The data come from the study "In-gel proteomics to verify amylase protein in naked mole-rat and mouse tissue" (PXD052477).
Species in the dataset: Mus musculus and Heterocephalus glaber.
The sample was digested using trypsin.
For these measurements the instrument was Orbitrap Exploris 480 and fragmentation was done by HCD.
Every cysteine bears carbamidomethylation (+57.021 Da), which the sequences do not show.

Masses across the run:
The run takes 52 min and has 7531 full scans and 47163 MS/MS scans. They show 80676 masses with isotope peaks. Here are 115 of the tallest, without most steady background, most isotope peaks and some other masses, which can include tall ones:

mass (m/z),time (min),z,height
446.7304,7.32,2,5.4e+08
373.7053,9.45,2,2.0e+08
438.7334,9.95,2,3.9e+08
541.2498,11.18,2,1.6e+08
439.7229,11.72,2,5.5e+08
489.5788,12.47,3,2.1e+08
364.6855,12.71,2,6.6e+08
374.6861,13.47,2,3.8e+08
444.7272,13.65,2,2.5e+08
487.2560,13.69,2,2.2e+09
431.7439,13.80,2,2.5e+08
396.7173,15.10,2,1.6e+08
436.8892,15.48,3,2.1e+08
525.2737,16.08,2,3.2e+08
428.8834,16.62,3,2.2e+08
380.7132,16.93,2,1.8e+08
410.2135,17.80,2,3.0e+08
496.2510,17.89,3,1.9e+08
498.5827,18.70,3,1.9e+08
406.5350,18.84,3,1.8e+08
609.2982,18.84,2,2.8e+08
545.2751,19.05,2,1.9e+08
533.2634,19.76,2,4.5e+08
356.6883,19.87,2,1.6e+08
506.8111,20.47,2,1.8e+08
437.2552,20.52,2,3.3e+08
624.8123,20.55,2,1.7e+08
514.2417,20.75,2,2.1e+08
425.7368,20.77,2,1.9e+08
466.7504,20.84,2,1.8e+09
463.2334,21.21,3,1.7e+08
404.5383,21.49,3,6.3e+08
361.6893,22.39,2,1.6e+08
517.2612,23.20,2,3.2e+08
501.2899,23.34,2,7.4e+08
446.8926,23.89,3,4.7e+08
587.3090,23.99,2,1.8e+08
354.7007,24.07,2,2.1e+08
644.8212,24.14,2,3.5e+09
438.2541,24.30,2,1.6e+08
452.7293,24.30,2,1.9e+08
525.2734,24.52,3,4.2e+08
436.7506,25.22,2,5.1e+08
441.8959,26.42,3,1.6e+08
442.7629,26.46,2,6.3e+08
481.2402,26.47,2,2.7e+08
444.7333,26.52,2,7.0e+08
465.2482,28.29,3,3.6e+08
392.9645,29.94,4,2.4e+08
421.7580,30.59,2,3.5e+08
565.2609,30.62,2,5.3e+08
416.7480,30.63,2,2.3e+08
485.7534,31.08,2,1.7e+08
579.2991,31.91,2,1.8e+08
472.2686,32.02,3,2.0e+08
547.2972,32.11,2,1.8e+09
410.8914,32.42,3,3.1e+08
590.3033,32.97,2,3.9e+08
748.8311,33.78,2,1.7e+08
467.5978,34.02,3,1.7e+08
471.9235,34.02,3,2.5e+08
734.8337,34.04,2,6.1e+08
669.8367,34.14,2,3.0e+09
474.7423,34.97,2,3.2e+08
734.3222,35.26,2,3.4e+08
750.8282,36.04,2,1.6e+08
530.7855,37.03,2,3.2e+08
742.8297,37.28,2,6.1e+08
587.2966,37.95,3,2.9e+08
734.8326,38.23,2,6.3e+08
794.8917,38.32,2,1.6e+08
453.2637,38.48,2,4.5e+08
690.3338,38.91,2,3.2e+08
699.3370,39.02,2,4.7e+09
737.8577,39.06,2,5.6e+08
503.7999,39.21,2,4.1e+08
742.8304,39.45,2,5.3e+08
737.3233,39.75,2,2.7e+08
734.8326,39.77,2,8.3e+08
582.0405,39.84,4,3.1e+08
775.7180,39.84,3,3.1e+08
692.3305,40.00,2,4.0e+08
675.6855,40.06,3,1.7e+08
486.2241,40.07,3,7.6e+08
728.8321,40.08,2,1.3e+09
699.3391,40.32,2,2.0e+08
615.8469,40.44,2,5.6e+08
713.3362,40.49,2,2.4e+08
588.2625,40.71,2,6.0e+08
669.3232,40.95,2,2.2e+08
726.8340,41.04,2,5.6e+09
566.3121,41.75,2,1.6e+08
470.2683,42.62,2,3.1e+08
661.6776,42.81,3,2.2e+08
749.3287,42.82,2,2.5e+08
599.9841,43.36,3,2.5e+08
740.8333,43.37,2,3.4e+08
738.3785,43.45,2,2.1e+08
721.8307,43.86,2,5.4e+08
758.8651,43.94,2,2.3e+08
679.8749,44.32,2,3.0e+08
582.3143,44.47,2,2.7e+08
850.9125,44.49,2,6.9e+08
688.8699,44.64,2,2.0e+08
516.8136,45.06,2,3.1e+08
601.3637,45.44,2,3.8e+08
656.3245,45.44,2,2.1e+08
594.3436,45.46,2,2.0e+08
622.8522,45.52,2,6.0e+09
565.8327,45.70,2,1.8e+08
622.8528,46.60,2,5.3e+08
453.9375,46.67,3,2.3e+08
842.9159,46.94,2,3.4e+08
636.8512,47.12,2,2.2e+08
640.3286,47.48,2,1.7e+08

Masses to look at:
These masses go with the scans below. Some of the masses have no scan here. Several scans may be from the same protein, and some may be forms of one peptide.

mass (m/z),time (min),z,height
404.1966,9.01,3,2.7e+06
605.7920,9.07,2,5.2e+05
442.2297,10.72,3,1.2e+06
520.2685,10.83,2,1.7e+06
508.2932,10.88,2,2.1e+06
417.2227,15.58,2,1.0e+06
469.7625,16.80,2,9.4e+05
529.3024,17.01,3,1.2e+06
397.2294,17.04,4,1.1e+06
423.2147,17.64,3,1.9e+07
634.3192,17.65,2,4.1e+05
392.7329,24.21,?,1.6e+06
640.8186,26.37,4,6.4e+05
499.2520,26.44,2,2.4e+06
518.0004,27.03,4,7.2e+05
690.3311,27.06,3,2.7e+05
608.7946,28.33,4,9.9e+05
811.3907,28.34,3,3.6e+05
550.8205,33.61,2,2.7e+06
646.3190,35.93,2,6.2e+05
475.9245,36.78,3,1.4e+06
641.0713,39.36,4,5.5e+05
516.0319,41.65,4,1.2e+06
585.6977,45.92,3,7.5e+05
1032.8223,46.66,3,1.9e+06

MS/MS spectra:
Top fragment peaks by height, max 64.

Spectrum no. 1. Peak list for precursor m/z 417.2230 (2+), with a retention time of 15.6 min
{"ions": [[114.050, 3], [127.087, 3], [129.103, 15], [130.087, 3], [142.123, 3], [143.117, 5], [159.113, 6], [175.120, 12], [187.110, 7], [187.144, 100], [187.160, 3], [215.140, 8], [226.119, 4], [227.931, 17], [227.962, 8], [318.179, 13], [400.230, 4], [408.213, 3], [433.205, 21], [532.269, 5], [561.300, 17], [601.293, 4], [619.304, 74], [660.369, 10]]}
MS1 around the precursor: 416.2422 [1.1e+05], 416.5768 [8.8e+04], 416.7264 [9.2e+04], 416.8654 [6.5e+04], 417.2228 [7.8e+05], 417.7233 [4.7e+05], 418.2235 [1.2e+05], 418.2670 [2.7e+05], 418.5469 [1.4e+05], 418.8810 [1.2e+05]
Peak annotations: y3 (318.179) | y4 (433.205) | y5 (532.269) | y6 (619.304) | b2 (215.140) | y1-H2O (129.103) | y1-NH3 (130.087) | y6-H2O (601.293) | a2 (187.144) | p-H2O++ (408.213)
Leading candidate: TISVDGNK
Estimated confidence: strong
Source protein: Ras-related protein Rab-18 (Rab18, P35293, Mus musculus)

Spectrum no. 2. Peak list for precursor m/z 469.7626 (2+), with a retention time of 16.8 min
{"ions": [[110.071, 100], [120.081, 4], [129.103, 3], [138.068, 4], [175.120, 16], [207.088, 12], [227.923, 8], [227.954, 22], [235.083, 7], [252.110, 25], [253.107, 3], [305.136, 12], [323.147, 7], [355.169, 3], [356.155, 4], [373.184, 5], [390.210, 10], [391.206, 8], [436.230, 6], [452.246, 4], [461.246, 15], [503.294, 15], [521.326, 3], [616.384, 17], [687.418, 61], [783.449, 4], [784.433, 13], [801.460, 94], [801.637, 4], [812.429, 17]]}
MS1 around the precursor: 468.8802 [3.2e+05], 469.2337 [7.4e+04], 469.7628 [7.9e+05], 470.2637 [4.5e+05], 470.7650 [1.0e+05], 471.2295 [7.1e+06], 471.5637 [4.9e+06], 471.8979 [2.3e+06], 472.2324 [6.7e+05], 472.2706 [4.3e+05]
Peak annotations: y1 (175.120) | y3 (390.210) | y4 (503.294) | y5 (616.384) | y6 (687.418) | y7 (801.460) | b2 (252.110) | b3 (323.147) | b4 (436.230) | y3-NH3 (373.184) | y7-H2O (783.449) | y7-NH3 (784.433) | b2-NH3 (235.083) | b3-H2O (305.136) | p-NH3++ (461.246) | immonium H (110.071)
Leading candidate: HNALLSQR
Estimated confidence: very strong
Source protein: Transmembrane protein 192 (TMEM192, A0A0P6JHB7, Heterocephalus glaber)

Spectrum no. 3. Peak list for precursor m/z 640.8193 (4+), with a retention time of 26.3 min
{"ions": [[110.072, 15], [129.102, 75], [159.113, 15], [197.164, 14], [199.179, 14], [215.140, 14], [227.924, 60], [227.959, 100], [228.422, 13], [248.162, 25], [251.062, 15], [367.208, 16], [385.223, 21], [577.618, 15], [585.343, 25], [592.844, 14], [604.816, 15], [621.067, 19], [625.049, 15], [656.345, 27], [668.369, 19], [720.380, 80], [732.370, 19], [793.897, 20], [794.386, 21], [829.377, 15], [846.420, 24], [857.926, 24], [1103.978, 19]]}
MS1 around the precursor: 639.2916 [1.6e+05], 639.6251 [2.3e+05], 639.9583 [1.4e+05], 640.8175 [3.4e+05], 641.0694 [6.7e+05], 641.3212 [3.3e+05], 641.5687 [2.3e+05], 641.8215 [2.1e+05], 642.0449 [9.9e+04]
Peak annotations: y2 (248.162) | y3 (385.223) | y5 (585.343) | y6 (732.370) | y7 (846.420) | b11++ (656.345) | b13++ (720.380) | b14++ (793.897) | b15++ (857.926) | y1-H2O (129.102) | y3-H2O (367.208) | y7-NH3 (829.377) | immonium H (110.072)
Leading candidate: KLLEGEENRLEAGM[Oxidation]QNM[Oxidation]SIHTK
Estimated confidence: strong
Source protein: Keratin, type II cytoskeletal 8 (Krt8, G5BJ39, Heterocephalus glaber) (or a close relative)

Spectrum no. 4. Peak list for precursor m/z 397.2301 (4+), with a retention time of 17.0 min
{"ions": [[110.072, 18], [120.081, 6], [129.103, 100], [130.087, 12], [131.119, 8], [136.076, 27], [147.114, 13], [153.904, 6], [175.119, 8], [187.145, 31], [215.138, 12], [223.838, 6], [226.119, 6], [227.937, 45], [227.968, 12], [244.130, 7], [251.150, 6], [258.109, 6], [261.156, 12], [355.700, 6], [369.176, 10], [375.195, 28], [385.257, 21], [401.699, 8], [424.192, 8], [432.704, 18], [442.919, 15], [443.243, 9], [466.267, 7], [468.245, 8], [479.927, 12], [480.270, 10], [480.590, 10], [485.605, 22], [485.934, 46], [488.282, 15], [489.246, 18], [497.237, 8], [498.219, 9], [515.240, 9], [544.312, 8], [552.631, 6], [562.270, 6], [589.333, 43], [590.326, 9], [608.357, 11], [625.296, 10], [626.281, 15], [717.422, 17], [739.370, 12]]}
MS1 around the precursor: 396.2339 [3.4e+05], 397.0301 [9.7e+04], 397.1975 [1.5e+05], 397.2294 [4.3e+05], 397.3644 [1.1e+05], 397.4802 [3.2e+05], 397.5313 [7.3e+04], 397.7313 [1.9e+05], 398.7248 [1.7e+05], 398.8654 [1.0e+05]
Peak annotations: y1 (147.114) | y2 (261.156) | y3 (375.195) | y4 (488.282) | y5 (589.333) | y6 (717.422) | y9++ (544.312) | y10++ (608.357) | y1-H2O (129.103) | y1-NH3 (130.087) | y2-NH3 (244.130) | b6-NH3 (739.370)
Leading candidate: IQEKEQIKTLNNK
Estimated confidence: very strong
Source protein: Keratin, type II cytoskeletal 8 (Krt8, G5BJ39, Heterocephalus glaber) (or a close relative)

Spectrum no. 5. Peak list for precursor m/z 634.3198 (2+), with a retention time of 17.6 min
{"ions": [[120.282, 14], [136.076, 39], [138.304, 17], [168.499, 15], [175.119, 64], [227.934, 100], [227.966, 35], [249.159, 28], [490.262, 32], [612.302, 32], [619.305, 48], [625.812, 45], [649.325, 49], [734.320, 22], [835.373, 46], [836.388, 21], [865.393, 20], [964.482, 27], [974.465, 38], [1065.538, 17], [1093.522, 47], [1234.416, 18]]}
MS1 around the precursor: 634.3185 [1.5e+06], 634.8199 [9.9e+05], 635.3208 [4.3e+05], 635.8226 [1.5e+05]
Peak annotations: y1 (175.119) | y4 (490.262) | y5 (619.305) | y6 (734.320) | y7 (835.373) | b5 (649.325) | b7 (865.393) | b8 (964.482) | b9 (1093.522) | y8-NH3 (974.465) | a2 (249.159) | p-NH3++ (625.812) | immonium Y (136.076)
Leading candidate: YLRTDESVER
Estimated confidence: very strong
Source protein: Microsomal glutathione S-transferase 1 (Mgst1, G5BV57, Heterocephalus glaber)

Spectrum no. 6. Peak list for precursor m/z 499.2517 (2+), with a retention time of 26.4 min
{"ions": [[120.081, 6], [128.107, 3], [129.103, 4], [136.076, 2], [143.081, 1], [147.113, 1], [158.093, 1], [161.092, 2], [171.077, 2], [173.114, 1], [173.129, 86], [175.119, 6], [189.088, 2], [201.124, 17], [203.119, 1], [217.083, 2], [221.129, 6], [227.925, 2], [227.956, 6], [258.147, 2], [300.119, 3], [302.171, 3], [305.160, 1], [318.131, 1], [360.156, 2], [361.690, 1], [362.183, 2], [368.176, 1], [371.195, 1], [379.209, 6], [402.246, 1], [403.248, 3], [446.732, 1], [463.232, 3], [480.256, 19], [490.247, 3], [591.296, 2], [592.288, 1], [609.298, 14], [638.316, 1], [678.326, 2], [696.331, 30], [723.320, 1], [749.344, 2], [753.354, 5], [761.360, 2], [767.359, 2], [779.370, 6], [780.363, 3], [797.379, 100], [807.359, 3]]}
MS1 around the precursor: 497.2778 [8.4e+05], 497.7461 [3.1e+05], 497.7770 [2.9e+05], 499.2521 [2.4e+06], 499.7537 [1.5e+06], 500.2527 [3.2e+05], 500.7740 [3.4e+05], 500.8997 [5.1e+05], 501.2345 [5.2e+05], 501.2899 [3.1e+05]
Peak annotations: y1 (175.119) | y3 (379.209) | y4 (480.256) | y5 (609.298) | y6 (696.331) | y7 (797.379) | b2 (201.124) | b3 (302.171) | y1-NH3 (158.093) | y2-NH3 (305.160) | y3-NH3 (362.183) | y4-NH3 (463.232) | y6-H2O (678.326) | y7-H2O (779.370) | y8-H2O++ (446.732) | b4-H2O (371.195) | a2 (173.129) | p-H2O++ (490.247) | int TS-CO (161.092) | int TS-H2O (171.077) | int TS (189.088) | int SE (217.083) | int TSE-H2O (300.119) | int TSE (318.131) | immonium F (120.081)
Leading candidate: SITSETGFR
Estimated confidence: very strong
Source protein: Transmembrane protein 192 (TMEM192, A0A0P6JHB7, Heterocephalus glaber)

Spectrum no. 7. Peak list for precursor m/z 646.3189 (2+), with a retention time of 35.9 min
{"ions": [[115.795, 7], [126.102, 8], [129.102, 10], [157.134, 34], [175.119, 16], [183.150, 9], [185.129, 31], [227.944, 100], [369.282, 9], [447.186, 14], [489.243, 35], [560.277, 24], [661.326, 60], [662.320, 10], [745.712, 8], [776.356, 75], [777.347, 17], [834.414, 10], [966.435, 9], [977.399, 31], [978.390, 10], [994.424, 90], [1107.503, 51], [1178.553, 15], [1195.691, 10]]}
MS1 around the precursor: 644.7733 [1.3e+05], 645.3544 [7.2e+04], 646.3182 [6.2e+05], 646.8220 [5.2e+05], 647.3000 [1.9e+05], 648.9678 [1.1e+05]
Peak annotations: y1 (175.119) | y4 (489.243) | y5 (560.277) | y6 (661.326) | y7 (776.356) | y8 (994.424) | y9 (1107.503) | y10 (1178.553) | b2 (185.129) | y8-NH3 (977.399) | a2 (157.134) | int IW[Dioxidation]D (447.186)
Leading candidate: LAIW[Dioxidation]DTAGQER
Estimated confidence: strong
Source protein: Ras-related protein Rab-18 (Rab18, P35293, Mus musculus) (or a close relative)

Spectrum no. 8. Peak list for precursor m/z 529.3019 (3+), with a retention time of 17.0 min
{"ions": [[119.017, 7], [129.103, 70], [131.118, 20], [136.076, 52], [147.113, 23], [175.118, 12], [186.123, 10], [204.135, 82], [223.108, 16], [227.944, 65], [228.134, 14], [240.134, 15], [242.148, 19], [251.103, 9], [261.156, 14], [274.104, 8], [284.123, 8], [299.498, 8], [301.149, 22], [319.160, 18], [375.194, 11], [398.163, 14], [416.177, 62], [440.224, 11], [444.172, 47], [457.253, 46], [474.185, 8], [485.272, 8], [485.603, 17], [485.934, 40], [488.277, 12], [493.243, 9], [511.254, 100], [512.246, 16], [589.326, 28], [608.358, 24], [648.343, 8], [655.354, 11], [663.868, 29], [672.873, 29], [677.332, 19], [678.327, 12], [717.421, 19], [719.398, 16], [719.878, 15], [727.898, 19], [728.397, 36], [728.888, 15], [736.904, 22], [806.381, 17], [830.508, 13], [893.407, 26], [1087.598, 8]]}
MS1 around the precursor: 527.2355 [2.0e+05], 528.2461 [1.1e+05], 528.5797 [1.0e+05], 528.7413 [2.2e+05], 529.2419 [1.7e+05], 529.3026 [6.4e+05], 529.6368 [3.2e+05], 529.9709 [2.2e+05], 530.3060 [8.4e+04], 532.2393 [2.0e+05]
Same neutral mass as scan 4, at another charge and at about the same time. Shared peaks include scan 4's y1, y2, y3, y4, y5, y6 and y10++.
Peak annotations: y1 (147.113) | y2 (261.156) | y3 (375.194) | y4 (488.277) | y5 (589.326) | y6 (717.421) | y7 (830.508) | y9 (1087.598) | y10++ (608.358) | y11++ (672.873) | y12++ (736.904) | b2 (242.148) | y1-H2O (129.103) | y11-H2O++ (663.868) | y12-H2O++ (727.898) | y12-NH3++ (728.397)
Leading candidate: IQEKEQIKTLNNK
Estimated confidence: very strong
Source protein: Keratin, type II cytoskeletal 8 (Krt8, G5BJ39, Heterocephalus glaber) (or a close relative)

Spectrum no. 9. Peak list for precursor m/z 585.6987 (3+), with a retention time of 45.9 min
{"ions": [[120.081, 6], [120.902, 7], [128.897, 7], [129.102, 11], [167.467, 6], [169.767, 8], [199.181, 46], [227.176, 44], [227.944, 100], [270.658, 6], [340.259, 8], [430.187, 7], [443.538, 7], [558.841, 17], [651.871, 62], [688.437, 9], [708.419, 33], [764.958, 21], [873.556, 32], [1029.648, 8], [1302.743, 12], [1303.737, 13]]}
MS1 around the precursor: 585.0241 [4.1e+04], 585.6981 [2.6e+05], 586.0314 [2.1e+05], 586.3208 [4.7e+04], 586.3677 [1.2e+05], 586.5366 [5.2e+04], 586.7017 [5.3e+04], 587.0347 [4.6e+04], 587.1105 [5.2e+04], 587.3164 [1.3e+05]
Peak annotations: y6 (688.437) | y8 (873.556) | y10 (1029.648) | y11++ (558.841) | y13 (1302.743) | y13++ (651.871) | y14++ (708.419) | y15++ (764.958) | b2 (227.176) | b3 (340.259) | a2 (199.181) | y13 isotope (1303.737)
Leading candidate: ILIIGESGVGKSSLLLR
Estimated confidence: strong
Source protein: Ras-related protein Rab-18 (Rab18, P35293, Mus musculus)

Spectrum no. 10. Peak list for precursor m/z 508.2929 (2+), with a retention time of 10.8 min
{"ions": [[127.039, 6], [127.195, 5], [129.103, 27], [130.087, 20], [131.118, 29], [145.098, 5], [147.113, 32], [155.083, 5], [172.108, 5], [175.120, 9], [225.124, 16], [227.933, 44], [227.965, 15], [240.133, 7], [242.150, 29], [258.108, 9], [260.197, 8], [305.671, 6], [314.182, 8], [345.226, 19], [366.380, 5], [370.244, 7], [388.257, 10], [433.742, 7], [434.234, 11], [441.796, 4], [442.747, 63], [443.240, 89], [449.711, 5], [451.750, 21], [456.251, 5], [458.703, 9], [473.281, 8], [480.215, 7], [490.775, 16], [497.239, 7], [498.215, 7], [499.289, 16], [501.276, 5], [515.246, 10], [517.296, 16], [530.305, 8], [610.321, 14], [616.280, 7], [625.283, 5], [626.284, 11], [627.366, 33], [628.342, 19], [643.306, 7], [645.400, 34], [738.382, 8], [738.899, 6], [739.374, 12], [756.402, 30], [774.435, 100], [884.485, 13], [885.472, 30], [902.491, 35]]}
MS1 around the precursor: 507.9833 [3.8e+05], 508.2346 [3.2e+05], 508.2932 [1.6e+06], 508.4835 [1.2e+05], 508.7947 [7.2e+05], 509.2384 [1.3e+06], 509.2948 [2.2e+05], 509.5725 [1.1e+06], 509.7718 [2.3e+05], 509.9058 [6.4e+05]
Relative to scan 8, the neutral mass is about 570.31 Da lighter. The peaks in common include that scan's b2 and y1. Shifted by that mass, divided by the ion's charge: that scan's y7 to 260.197 (y2 here), y9 to 517.296 (y4 here), y12++ to 451.750 (y7++ here).
Peak annotations: y1 (147.113) | y2 (260.197) | y3 (388.257) | y4 (517.296) | y5 (645.400) | y6 (774.435) | y7 (902.491) | y7++ (451.750) | b2 (242.150) | b4 (499.289) | b5 (628.342) | b6 (756.402) | y1-H2O (129.103) | y1-NH3 (130.087) | y3-H2O (370.244) | y7-H2O (884.485) | y7-NH3 (885.472) | y7-H2O++ (442.747) | y7-NH3++ (443.240) | b2-NH3 (225.124) | b5-H2O (610.321) | b6-H2O (738.382) | b6-NH3 (739.374) | int QE (258.108) | int QEKE (515.246)
Leading candidate: IQEKEQIK
Estimated confidence: very strong
Source protein: Keratin, type II cytoskeletal 8 (Krt8, G5BJ39, Heterocephalus glaber) (or a close relative)

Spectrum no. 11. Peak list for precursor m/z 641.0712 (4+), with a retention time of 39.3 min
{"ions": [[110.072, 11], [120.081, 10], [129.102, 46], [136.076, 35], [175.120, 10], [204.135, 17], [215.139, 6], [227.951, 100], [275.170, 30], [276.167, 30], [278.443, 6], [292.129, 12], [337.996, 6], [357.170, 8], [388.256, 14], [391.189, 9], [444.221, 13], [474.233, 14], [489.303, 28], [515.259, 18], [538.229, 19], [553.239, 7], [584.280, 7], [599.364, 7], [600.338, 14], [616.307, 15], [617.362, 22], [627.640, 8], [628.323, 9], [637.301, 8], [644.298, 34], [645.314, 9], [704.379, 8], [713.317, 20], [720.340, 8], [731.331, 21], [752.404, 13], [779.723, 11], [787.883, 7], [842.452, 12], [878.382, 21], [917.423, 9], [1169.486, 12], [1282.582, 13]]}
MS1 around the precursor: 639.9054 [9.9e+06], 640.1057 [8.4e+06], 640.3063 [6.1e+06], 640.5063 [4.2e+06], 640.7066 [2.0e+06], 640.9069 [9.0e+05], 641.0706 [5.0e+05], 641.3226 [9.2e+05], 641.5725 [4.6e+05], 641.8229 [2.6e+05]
Peak annotations: y2 (204.135) | y3 (275.170) | y4 (388.256) | y5 (489.303) | y6 (617.362) | y14++ (842.452) | b4 (444.221) | b5 (515.259) | b6 (644.298) | b7 (731.331) | b8 (878.382) | b10 (1169.486) | b11 (1282.582) | y1-H2O (129.102) | y6-NH3 (600.338) | y13-NH3++ (752.404) | b7-H2O (713.317) | b7-H2O++ (357.170) | a6 (616.307) | int TL (215.139) | int YQ (292.129) | immonium Y (136.076)
Leading candidate: SRAEAESM[Oxidation]YQIKYEELQTLAGK
Estimated confidence: very strong
Source protein: Keratin, type II cytoskeletal 8 (Krt8, G5BJ39, Heterocephalus glaber) (or a close relative)

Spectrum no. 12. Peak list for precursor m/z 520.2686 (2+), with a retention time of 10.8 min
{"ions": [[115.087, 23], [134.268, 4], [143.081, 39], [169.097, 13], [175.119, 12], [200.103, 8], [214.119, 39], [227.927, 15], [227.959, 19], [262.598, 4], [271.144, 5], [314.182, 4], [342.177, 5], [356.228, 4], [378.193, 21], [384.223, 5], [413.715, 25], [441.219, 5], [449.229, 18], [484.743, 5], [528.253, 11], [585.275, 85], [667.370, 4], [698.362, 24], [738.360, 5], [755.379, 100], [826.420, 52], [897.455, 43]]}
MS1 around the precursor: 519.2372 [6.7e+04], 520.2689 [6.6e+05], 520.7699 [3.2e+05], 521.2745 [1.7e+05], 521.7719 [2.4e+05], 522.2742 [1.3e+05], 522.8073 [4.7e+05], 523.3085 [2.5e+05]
Peak annotations: y1 (175.119) | y3 (441.219) | y4 (528.253) | y5 (585.275) | y6 (698.362) | y7 (755.379) | y7++ (378.193) | y8 (826.420) | y8++ (413.715) | y9 (897.455) | y9++ (449.229) | b2 (143.081) | b3 (214.119) | b5 (342.177) | y7-NH3 (738.360) | a2 (115.087) | a5 (314.182) | int AAG (200.103)
Leading candidate: AAAAGLGSHER
Estimated confidence: very strong
Source protein: Calpain-2 catalytic subunit (LOC101720177, A0AAX6Q8C9, Heterocephalus glaber)

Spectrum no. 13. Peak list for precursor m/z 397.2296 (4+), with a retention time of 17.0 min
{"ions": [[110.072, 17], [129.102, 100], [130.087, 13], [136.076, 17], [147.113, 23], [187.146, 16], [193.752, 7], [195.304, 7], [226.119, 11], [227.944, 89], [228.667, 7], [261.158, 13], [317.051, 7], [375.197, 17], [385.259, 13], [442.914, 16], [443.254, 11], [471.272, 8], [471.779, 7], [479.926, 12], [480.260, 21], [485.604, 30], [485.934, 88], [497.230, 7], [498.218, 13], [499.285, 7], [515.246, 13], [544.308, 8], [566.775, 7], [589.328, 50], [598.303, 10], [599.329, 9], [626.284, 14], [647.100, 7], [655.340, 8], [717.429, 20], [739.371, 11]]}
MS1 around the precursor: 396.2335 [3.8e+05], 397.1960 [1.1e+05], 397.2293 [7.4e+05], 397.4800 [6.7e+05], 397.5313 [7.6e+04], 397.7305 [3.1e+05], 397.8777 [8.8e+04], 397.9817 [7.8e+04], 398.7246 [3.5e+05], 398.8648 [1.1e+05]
Same precursor as scan 4 and at about the same time. Recurring here: that scan's y1, y2, y3, y5, y6 and y9++.
Peak annotations: y1 (147.113) | y2 (261.158) | y3 (375.197) | y5 (589.328) | y6 (717.429) | y9++ (544.308) | b4 (499.285) | y1-H2O (129.102) | y1-NH3 (130.087) | y8-NH3++ (471.272) | b6-NH3 (739.371) | int QEKE (515.246)
Leading candidate: IQEKEQIKTLNNK
Estimated confidence: very strong
Source protein: Keratin, type II cytoskeletal 8 (Krt8, G5BJ39, Heterocephalus glaber) (or a close relative)

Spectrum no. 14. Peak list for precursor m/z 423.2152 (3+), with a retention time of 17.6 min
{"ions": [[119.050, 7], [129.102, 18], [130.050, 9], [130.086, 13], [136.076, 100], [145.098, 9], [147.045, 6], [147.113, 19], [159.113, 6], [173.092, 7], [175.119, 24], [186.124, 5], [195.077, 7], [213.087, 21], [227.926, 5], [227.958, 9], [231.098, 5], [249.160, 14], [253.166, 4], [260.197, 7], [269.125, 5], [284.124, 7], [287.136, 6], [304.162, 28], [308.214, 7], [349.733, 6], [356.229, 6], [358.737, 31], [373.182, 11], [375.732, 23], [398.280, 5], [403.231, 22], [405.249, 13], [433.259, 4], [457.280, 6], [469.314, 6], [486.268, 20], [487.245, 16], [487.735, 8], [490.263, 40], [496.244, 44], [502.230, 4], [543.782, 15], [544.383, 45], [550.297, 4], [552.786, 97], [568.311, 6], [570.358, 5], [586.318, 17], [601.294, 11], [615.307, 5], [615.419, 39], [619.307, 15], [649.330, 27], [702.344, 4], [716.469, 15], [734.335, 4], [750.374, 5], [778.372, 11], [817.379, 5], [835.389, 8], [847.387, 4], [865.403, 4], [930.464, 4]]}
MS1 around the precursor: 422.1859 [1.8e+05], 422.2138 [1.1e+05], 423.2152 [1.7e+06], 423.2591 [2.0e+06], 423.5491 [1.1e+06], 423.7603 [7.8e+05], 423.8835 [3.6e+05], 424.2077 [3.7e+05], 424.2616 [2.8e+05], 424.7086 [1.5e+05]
Same neutral mass as scan 5, at another charge and at about the same time. Shared peaks include scan 5's b5, b7, y1, y4, y5, y6 and y7.
Peak annotations: y1 (175.119) | y2 (304.162) | y3 (403.231) | y4 (490.263) | y5 (619.307) | y6 (734.335) | y7 (835.389) | y8++ (496.244) | y9++ (552.786) | b3 (433.259) | b5 (649.330) | b6 (778.372) | b7 (865.403) | y2-NH3 (287.136) | y5-H2O (601.294) | y7-H2O (817.379) | y8-H2O++ (487.245) | y8-NH3++ (487.735) | y9-H2O++ (543.782) | b7-H2O (847.387) | a2 (249.160) | a6 (750.374) | int RTD (373.182) | int LRTD (486.268) | immonium Y (136.076)
Leading candidate: YLRTDESVER
Estimated confidence: very strong
Source protein: Microsomal glutathione S-transferase 1 (Mgst1, G5BV57, Heterocephalus glaber)

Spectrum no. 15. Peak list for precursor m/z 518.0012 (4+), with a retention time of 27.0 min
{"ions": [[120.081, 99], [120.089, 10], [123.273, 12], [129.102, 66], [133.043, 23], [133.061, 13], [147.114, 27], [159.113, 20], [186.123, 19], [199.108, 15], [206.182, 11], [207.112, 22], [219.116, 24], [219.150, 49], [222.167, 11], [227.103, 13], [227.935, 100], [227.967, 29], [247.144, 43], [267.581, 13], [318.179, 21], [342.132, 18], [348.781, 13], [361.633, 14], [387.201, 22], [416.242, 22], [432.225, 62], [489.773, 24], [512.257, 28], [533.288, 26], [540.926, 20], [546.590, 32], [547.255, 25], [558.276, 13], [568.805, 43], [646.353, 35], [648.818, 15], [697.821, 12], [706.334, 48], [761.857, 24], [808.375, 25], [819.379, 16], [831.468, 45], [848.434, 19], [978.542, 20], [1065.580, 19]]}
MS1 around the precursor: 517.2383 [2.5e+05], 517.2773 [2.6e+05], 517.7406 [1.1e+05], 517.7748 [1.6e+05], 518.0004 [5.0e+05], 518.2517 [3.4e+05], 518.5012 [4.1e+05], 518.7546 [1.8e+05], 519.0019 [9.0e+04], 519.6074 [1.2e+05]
Peak annotations: y1 (147.114) | y6 (646.353) | y8 (831.468) | y8++ (416.242) | y9 (978.542) | y9++ (489.773) | y10 (1065.580) | y10++ (533.288) | y11++ (568.805) | y12++ (648.818) | y13++ (706.334) | y15++ (819.379) | y15+++ (546.590) | b2 (247.144) | b3 (318.179) | b4 (432.225) | y1-H2O (129.102) | y13-NH3++ (697.821) | y14-H2O++ (761.857) | b5-NH3 (512.257) | a2 (219.150) | int GK (186.123) | int PE-CO (199.108) | int PE (227.103) | int PED (342.132) | immonium F (120.081) | immonium C(cam) (133.043)
Leading candidate: VFANPEDCASFGKGENAKK
Estimated confidence: very strong
Source protein: Microsomal glutathione S-transferase 1 (Mgst1, G5BV57, Heterocephalus glaber)

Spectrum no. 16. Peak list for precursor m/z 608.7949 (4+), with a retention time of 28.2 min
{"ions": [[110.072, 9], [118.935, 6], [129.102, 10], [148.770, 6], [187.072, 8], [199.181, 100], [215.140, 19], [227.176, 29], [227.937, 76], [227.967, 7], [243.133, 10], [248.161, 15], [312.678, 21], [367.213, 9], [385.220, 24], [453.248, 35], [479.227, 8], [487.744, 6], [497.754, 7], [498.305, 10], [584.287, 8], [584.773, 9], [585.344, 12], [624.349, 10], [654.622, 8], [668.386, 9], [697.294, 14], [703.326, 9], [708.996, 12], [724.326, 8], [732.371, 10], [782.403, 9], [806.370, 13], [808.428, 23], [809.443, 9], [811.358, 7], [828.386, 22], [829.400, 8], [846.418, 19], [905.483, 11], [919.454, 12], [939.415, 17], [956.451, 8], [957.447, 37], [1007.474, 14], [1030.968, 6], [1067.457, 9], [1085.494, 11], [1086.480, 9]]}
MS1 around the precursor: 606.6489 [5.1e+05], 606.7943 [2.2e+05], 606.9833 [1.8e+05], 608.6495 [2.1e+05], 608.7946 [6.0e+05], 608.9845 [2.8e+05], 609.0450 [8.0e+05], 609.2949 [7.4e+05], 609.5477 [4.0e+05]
Relative to scan 3, the neutral mass is about 128.10 Da lighter. Shared peaks include that scan's y2, y3, y5, y6 and y7.
Peak annotations: y2 (248.161) | y3 (385.220) | y4 (498.305) | y5 (585.344) | y6 (732.371) | y7 (846.418) | y8++ (487.744) | b2 (227.176) | y1-H2O (129.102) | y3-H2O (367.213) | y7-NH3 (829.400) | y8-H2O (956.451) | y8-NH3 (957.447) | y8-NH3++ (479.227) | a2 (199.181) | immonium H (110.072)
Leading candidate: LLEGEENRLEAGM[Oxidation]QNM[Oxidation]SIHTK
Estimated confidence: strong
Source protein: Keratin, type II cytoskeletal 8 (Krt8, G5BJ39, Heterocephalus glaber) (or a close relative)

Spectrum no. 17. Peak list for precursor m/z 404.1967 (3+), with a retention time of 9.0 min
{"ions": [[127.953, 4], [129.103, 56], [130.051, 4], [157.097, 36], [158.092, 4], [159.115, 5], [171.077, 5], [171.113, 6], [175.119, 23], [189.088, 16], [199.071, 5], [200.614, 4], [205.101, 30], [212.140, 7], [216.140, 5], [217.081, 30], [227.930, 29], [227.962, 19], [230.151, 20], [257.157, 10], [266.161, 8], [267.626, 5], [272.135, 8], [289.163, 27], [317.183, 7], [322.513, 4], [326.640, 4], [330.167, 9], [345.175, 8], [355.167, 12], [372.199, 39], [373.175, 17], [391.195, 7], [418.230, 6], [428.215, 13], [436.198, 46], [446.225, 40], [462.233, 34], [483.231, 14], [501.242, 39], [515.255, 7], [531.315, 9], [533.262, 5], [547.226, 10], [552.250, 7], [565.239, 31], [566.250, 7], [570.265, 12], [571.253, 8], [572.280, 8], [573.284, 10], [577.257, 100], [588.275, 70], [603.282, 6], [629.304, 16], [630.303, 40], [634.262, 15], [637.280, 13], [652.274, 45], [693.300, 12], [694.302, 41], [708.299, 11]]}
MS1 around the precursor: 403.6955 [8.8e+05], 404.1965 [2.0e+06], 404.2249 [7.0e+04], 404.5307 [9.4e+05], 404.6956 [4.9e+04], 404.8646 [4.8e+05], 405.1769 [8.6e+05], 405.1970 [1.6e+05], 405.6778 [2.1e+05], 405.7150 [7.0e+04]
Peak annotations: y1 (175.119) | y2 (289.163) | y3 (436.198) | y4 (565.239) | y5 (652.274) | y5++ (326.640) | b2 (230.151) | b3 (317.183) | b4 (446.225) | y1-NH3 (158.092) | y2-NH3 (272.135) | y3-CH4SO (372.199) | y4-CH4SO (501.242) | y4-H2O (547.226) | y5-CH4SO (588.275) | y5-H2O (634.262) | b2-H2O (212.140) | b4-H2O (428.215) | a4 (418.230) | int SEI (330.167) | int KSE (345.175)
Leading candidate: TKSEISEM[Oxidation]NR
Estimated confidence: very strong
Source protein: Keratin, type II cytoskeletal 8 (Krt8, G5BJ39, Heterocephalus glaber) (or a close relative)
Another precursor seems to contribute: TMDASER, 2+, precursor 405.18. Ions: y3 (391.195) | y4 (462.233) | y5 (577.257) | y6 (708.299)

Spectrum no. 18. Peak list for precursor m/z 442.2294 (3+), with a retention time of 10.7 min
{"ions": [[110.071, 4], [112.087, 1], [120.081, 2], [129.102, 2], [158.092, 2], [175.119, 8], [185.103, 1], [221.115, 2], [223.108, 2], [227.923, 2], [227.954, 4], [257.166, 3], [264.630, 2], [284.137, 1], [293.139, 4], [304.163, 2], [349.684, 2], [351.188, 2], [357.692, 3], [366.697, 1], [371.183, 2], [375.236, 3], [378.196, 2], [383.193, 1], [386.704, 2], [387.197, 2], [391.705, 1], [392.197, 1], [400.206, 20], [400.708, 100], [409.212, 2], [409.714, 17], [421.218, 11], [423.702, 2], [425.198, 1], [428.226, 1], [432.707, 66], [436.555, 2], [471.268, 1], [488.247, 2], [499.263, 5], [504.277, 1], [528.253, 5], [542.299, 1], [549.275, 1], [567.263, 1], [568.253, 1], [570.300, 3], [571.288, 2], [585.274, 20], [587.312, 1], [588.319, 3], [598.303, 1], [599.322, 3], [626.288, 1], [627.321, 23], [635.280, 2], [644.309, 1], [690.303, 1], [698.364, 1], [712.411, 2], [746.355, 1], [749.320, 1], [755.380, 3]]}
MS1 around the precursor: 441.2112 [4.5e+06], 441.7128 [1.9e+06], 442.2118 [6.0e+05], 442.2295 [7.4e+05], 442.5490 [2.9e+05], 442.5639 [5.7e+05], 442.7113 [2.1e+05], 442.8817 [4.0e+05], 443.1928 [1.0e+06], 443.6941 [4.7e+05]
Relative to scan 12, the neutral mass is about 285.14 Da heavier. The peaks in common include that scan's y1, y4, y5, y6, y7 and y7++. Shifted by that mass: that scan's b2 to 428.226 (b4 here), b3 to 499.263 (b5 here), b5 to 627.321 (b7 here).
Peak annotations: y1 (175.119) | y2 (304.163) | y3++ (221.115) | y4 (528.253) | y4++ (264.630) | y5 (585.274) | y5++ (293.139) | y6 (698.364) | y6++ (349.684) | y7 (755.380) | y7++ (378.196) | b4 (428.226) | b5 (499.263) | b6 (570.300) | b7 (627.321) | y1-NH3 (158.092) | y5-H2O (567.263) | y5-NH3 (568.253) | y5-H2O++ (284.137) | a5 (471.268) | a7 (599.322) | p-NH3+++ (436.555) | immonium H (110.071) | immonium R-NH3 (112.087)
Leading candidate: ERAAAAGLGSHER
Estimated confidence: very strong
Source protein: Calpain-2 catalytic subunit (LOC101720177, A0AAX6Q8C9, Heterocephalus glaber)

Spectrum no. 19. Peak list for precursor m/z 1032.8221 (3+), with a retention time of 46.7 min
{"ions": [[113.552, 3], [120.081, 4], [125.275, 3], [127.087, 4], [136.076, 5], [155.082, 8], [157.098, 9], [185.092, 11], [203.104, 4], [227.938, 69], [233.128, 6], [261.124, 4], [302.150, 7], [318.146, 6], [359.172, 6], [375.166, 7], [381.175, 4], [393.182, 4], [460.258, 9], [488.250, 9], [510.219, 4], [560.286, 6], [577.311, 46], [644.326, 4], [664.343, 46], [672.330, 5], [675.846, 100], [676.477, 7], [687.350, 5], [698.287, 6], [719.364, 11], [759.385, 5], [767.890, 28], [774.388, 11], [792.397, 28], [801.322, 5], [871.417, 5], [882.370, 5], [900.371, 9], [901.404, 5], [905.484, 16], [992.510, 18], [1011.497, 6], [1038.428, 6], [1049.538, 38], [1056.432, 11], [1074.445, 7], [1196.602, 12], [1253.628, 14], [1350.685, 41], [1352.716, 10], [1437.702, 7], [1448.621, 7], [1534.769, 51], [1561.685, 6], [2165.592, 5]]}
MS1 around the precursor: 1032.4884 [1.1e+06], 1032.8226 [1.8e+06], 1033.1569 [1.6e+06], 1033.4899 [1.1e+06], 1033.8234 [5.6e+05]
Peak annotations: y5 (577.311) | y6 (664.343) | y7 (792.397) | y8 (905.484) | y9 (992.510) | y10 (1049.538) | y11 (1196.602) | y12 (1253.628) | y13 (1350.685) | y13++ (675.846) | y14 (1437.702) | y14++ (719.364) | y15 (1534.769) | y15++ (767.890) | y20++ (1011.497) | b2 (203.104) | b5 (510.219) | b8 (801.322) | b9 (900.371) | b11 (1074.445) | b15 (1448.621) | b16 (1561.685) | y5-NH3 (560.286) | y7-H2O (774.388) | y9-NH3++ (488.250) | y15-NH3++ (759.385) | b2-H2O (185.092) | b9-H2O (882.370) | b11-H2O (1056.432) | int PG-CO (127.087) | int PG (155.082) | int PY-CO (233.128) | int PY (261.124) | int PGF (302.150) | int PYG (318.146) | int PGFG (359.172) | int PYGG (375.166) | immonium F (120.081) | immonium Y (136.076)
Leading candidate: TTSGYSGM[Oxidation]VSSPYGGLPSPGFGSLQSPGFTR selected as M+1
Estimated confidence: very strong
Source protein: Keratin, type II cytoskeletal 8 (Krt8, G5BJ39, Heterocephalus glaber) (or a close relative)

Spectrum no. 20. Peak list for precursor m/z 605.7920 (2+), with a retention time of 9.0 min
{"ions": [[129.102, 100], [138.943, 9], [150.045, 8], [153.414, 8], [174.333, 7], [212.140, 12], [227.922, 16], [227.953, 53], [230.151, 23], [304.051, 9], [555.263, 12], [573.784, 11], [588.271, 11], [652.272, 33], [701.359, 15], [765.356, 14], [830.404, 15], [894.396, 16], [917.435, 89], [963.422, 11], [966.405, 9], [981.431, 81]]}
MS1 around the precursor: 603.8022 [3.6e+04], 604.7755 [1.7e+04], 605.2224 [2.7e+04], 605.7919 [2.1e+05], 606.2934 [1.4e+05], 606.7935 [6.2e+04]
Peak annotations: y5 (652.272) | y6 (765.356) | y7 (894.396) | y8 (981.431) | y9++ (555.263) | b2 (230.151) | y5-CH4SO (588.271) | y6-CH4SO (701.359) | y7-CH4SO (830.404) | y8-CH4SO (917.435) | y8-H2O (963.422) | b2-H2O (212.140)
Leading candidate: TKSEISEM[Oxidation]NR
Estimated confidence: very strong
Source protein: Keratin, type II cytoskeletal 8 (Krt8, G5BJ39, Heterocephalus glaber) (or a close relative)

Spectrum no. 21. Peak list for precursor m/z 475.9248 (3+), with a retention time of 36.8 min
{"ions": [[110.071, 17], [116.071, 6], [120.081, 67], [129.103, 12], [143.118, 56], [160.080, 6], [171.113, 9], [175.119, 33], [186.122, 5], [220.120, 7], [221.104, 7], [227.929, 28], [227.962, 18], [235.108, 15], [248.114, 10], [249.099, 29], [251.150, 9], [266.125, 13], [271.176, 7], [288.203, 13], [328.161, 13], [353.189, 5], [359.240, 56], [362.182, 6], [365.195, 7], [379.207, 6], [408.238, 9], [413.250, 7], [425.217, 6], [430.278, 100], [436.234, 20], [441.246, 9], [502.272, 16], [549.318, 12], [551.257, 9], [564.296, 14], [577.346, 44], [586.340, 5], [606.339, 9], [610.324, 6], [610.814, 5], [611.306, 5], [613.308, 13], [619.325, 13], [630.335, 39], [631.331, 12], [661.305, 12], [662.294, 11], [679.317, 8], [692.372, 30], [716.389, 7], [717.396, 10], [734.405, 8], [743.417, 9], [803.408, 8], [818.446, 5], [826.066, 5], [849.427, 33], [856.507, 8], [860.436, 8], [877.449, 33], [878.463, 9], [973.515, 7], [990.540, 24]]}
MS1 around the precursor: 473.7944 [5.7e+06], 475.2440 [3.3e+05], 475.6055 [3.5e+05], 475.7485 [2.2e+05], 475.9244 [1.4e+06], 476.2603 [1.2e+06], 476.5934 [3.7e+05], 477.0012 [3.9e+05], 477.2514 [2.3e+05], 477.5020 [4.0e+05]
Peak annotations: y1 (175.119) | y2 (288.203) | y3 (359.240) | y4 (430.278) | y5 (577.346) | y6 (692.372) | y8 (877.449) | y9 (990.540) | y10++ (564.296) | b2 (171.113) | b4 (436.234) | b5 (549.318) | b6 (606.339) | b7 (734.405) | b8 (849.427) | b8++ (425.217) | y4-NH3 (413.250) | y7-NH3 (803.408) | y8-NH3 (860.436) | y9-NH3 (973.515) | y11-H2O++ (619.325) | b7-H2O (716.389) | a2 (143.118) | a3 (271.176) | a4 (408.238) | int HL (251.150) | int QH (266.125) | int VQH (365.195) | int QHL (379.207) | immonium H (110.071) | immonium F (120.081)
Leading candidate: AVQHLGQDFAALR
Estimated confidence: very strong
Source protein: Calpain-2 catalytic subunit (LOC101720177, A0AAX6Q8C9, Heterocephalus glaber)

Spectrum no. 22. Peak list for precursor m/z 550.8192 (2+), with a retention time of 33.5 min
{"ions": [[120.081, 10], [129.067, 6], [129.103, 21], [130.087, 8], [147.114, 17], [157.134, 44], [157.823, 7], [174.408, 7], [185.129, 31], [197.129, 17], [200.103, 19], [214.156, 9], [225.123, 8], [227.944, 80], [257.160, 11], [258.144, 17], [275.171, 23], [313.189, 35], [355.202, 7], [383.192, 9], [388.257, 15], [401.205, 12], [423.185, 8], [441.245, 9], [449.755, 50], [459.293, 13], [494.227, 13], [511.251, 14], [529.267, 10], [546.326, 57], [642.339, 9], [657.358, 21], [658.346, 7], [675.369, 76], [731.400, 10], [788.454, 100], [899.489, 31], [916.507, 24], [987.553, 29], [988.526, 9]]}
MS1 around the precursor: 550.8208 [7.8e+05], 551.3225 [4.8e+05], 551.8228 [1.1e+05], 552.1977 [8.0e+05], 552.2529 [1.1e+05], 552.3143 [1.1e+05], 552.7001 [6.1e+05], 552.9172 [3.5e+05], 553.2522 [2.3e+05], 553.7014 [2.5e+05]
Peak annotations: y1 (147.114) | y2 (275.171) | y3 (388.257) | y4 (459.293) | y5 (546.326) | y6 (675.369) | y7 (788.454) | y8 (916.507) | y9 (987.553) | b2 (185.129) | b3 (313.189) | b6 (642.339) | y1-H2O (129.103) | y1-NH3 (130.087) | y2-H2O (257.160) | y2-NH3 (258.144) | y6-H2O (657.358) | y6-NH3 (658.346) | y8-NH3 (899.489) | y8-H2O++ (449.755) | a2 (157.134) | int AQ (200.103) | int LESA (401.205)
Leading candidate: LAQLESALQK
Estimated confidence: very strong
Source protein: Keratin, type II cytoskeletal 8 (Krt8, G5BJ39, Heterocephalus glaber) (or a close relative)

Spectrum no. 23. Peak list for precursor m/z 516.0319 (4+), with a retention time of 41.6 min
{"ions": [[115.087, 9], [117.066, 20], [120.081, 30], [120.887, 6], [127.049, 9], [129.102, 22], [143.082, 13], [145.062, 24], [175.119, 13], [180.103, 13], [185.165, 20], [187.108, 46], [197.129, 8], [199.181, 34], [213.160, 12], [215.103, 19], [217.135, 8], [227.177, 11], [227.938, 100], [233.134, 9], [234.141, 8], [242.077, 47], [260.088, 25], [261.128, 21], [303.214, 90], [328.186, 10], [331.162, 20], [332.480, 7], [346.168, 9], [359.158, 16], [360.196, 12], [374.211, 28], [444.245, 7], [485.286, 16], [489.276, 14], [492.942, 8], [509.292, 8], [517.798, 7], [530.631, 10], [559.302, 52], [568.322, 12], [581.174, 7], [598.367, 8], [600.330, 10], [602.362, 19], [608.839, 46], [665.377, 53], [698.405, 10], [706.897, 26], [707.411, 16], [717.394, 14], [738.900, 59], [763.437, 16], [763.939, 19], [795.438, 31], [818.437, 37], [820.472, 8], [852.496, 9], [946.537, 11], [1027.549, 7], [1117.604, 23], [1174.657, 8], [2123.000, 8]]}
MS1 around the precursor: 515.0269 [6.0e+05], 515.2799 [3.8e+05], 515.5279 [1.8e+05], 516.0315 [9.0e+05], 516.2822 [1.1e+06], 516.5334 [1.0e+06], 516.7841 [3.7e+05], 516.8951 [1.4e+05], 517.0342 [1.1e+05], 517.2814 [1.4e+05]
Peak annotations: y1 (175.119) | y2 (303.214) | y4 (489.276) | y5 (602.362) | y6 (717.394) | y7 (818.437) | y8 (946.537) | y10 (1117.604) | y10++ (559.302) | y11++ (608.839) | y12++ (665.377) | y13++ (738.900) | y13+++ (492.942) | y14++ (795.438) | y14+++ (530.631) | y15+++ (568.322) | b2 (145.062) | b3 (260.088) | b4 (359.158) | y11-NH3++ (600.330) | y13-CH4SO++ (706.897) | y14-CH4SO++ (763.437) | b2-H2O (127.049) | b3-H2O (242.077) | a2 (117.066) | a4 (331.162) | int VI-CO (185.165) | int DV-CO (187.108) | int II-CO (199.181) | int VI (213.160) | int DV (215.103) | int II (227.177) | int IM[Oxidation]-CO (233.134) | int IM[Oxidation] (261.128) | int DVI (328.186) | int M[Oxidation]LV (360.196) | int IIM[Oxidation] (374.211) | y14-CH4SO++ isotope (763.939)
Leading candidate: GSDVIIM[Oxidation]LVGNKTDLADKR
Estimated confidence: very strong
Source protein: Ras-related protein Rab-6A (Rab6a, P35279, Mus musculus) (or a close relative)

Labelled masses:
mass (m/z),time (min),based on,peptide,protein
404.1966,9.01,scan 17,TKSEISEM[Oxidation]NR,Krt8 (or a close relative)
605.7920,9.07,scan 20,TKSEISEM[Oxidation]NR,Krt8 (or a close relative)
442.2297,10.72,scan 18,ERAAAAGLGSHER,Calpain-2 catalytic subunit (A0AAX6Q8C9)
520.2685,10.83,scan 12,AAAAGLGSHER,Calpain-2 catalytic subunit (A0AAX6Q8C9)
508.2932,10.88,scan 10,IQEKEQIK,Krt8 (or a close relative)
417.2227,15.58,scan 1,TISVDGNK,Rab18
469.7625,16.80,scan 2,HNALLSQR,TMEM192
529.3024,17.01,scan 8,IQEKEQIKTLNNK,Krt8 (or a close relative)
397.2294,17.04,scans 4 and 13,IQEKEQIKTLNNK,Krt8 (or a close relative)
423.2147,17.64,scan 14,YLRTDESVER,Mgst1
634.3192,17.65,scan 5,YLRTDESVER,Mgst1
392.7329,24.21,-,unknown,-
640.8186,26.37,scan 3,KLLEGEENRLEAGM[Oxidation]QNM[Oxidation]SIHTK,Krt8 (or a close relative)
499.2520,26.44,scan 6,SITSETGFR,TMEM192
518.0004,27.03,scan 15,VFANPEDCASFGKGENAKK,Mgst1
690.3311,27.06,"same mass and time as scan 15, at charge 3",VFANPEDCASFGKGENAKK,Mgst1
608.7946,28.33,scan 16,LLEGEENRLEAGM[Oxidation]QNM[Oxidation]SIHTK,Krt8 (or a close relative)
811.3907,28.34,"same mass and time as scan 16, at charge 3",LLEGEENRLEAGM[Oxidation]QNM[Oxidation]SIHTK,Krt8 (or a close relative)
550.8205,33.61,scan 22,LAQLESALQK,Krt8 (or a close relative)
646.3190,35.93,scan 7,LAIW[Dioxidation]DTAGQER,Rab18 (or a close relative)
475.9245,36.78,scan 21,AVQHLGQDFAALR,Calpain-2 catalytic subunit (A0AAX6Q8C9)
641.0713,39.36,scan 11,SRAEAESM[Oxidation]YQIKYEELQTLAGK,Krt8 (or a close relative)
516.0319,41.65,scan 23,GSDVIIM[Oxidation]LVGNKTDLADKR,Rab6a (or a close relative)
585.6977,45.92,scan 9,ILIIGESGVGKSSLLLR,Rab18
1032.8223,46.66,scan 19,TTSGYSGM[Oxidation]VSSPYGGLPSPGFGSLQSPGFTR selected as M+1,Krt8 (or a close relative)

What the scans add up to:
- Scans 1, 7 and 9: 3 peptides of Ras-related protein Rab-18 (Rab18, P35293, Mus musculus). These scans cover residues 11-27, 49-56 and 59-69 of its 206 residues. 1 of the peptides could also come from a close relative.
- Scans 2 and 6: 2 peptides of Transmembrane protein 192 (TMEM192, A0A0P6JHB7, Heterocephalus glaber). These scans cover residues 218-226 and 248-255 of its 271 residues.
- Scans 3, 4, 8, 10, 11, 13, 16, 17, 19, 20 and 22: 8 peptides of Keratin, type II cytoskeletal 8 (Krt8, G5BJ39, Heterocephalus glaber). These scans cover residues 91-103, 276-297, 305-314, 355-364 and 395-447 of its 474 residues.
- Scans 5, 14 and 15: 2 peptides of Microsomal glutathione S-transferase 1 (Mgst1, G5BV57, Heterocephalus glaber). These scans cover residues 40-68 of its 152 residues.
- Scans 12, 18 and 21: 3 peptides of Calpain-2 catalytic subunit (LOC101720177, A0AAX6Q8C9, Heterocephalus glaber). These scans cover residues 11-36 of its 700 residues.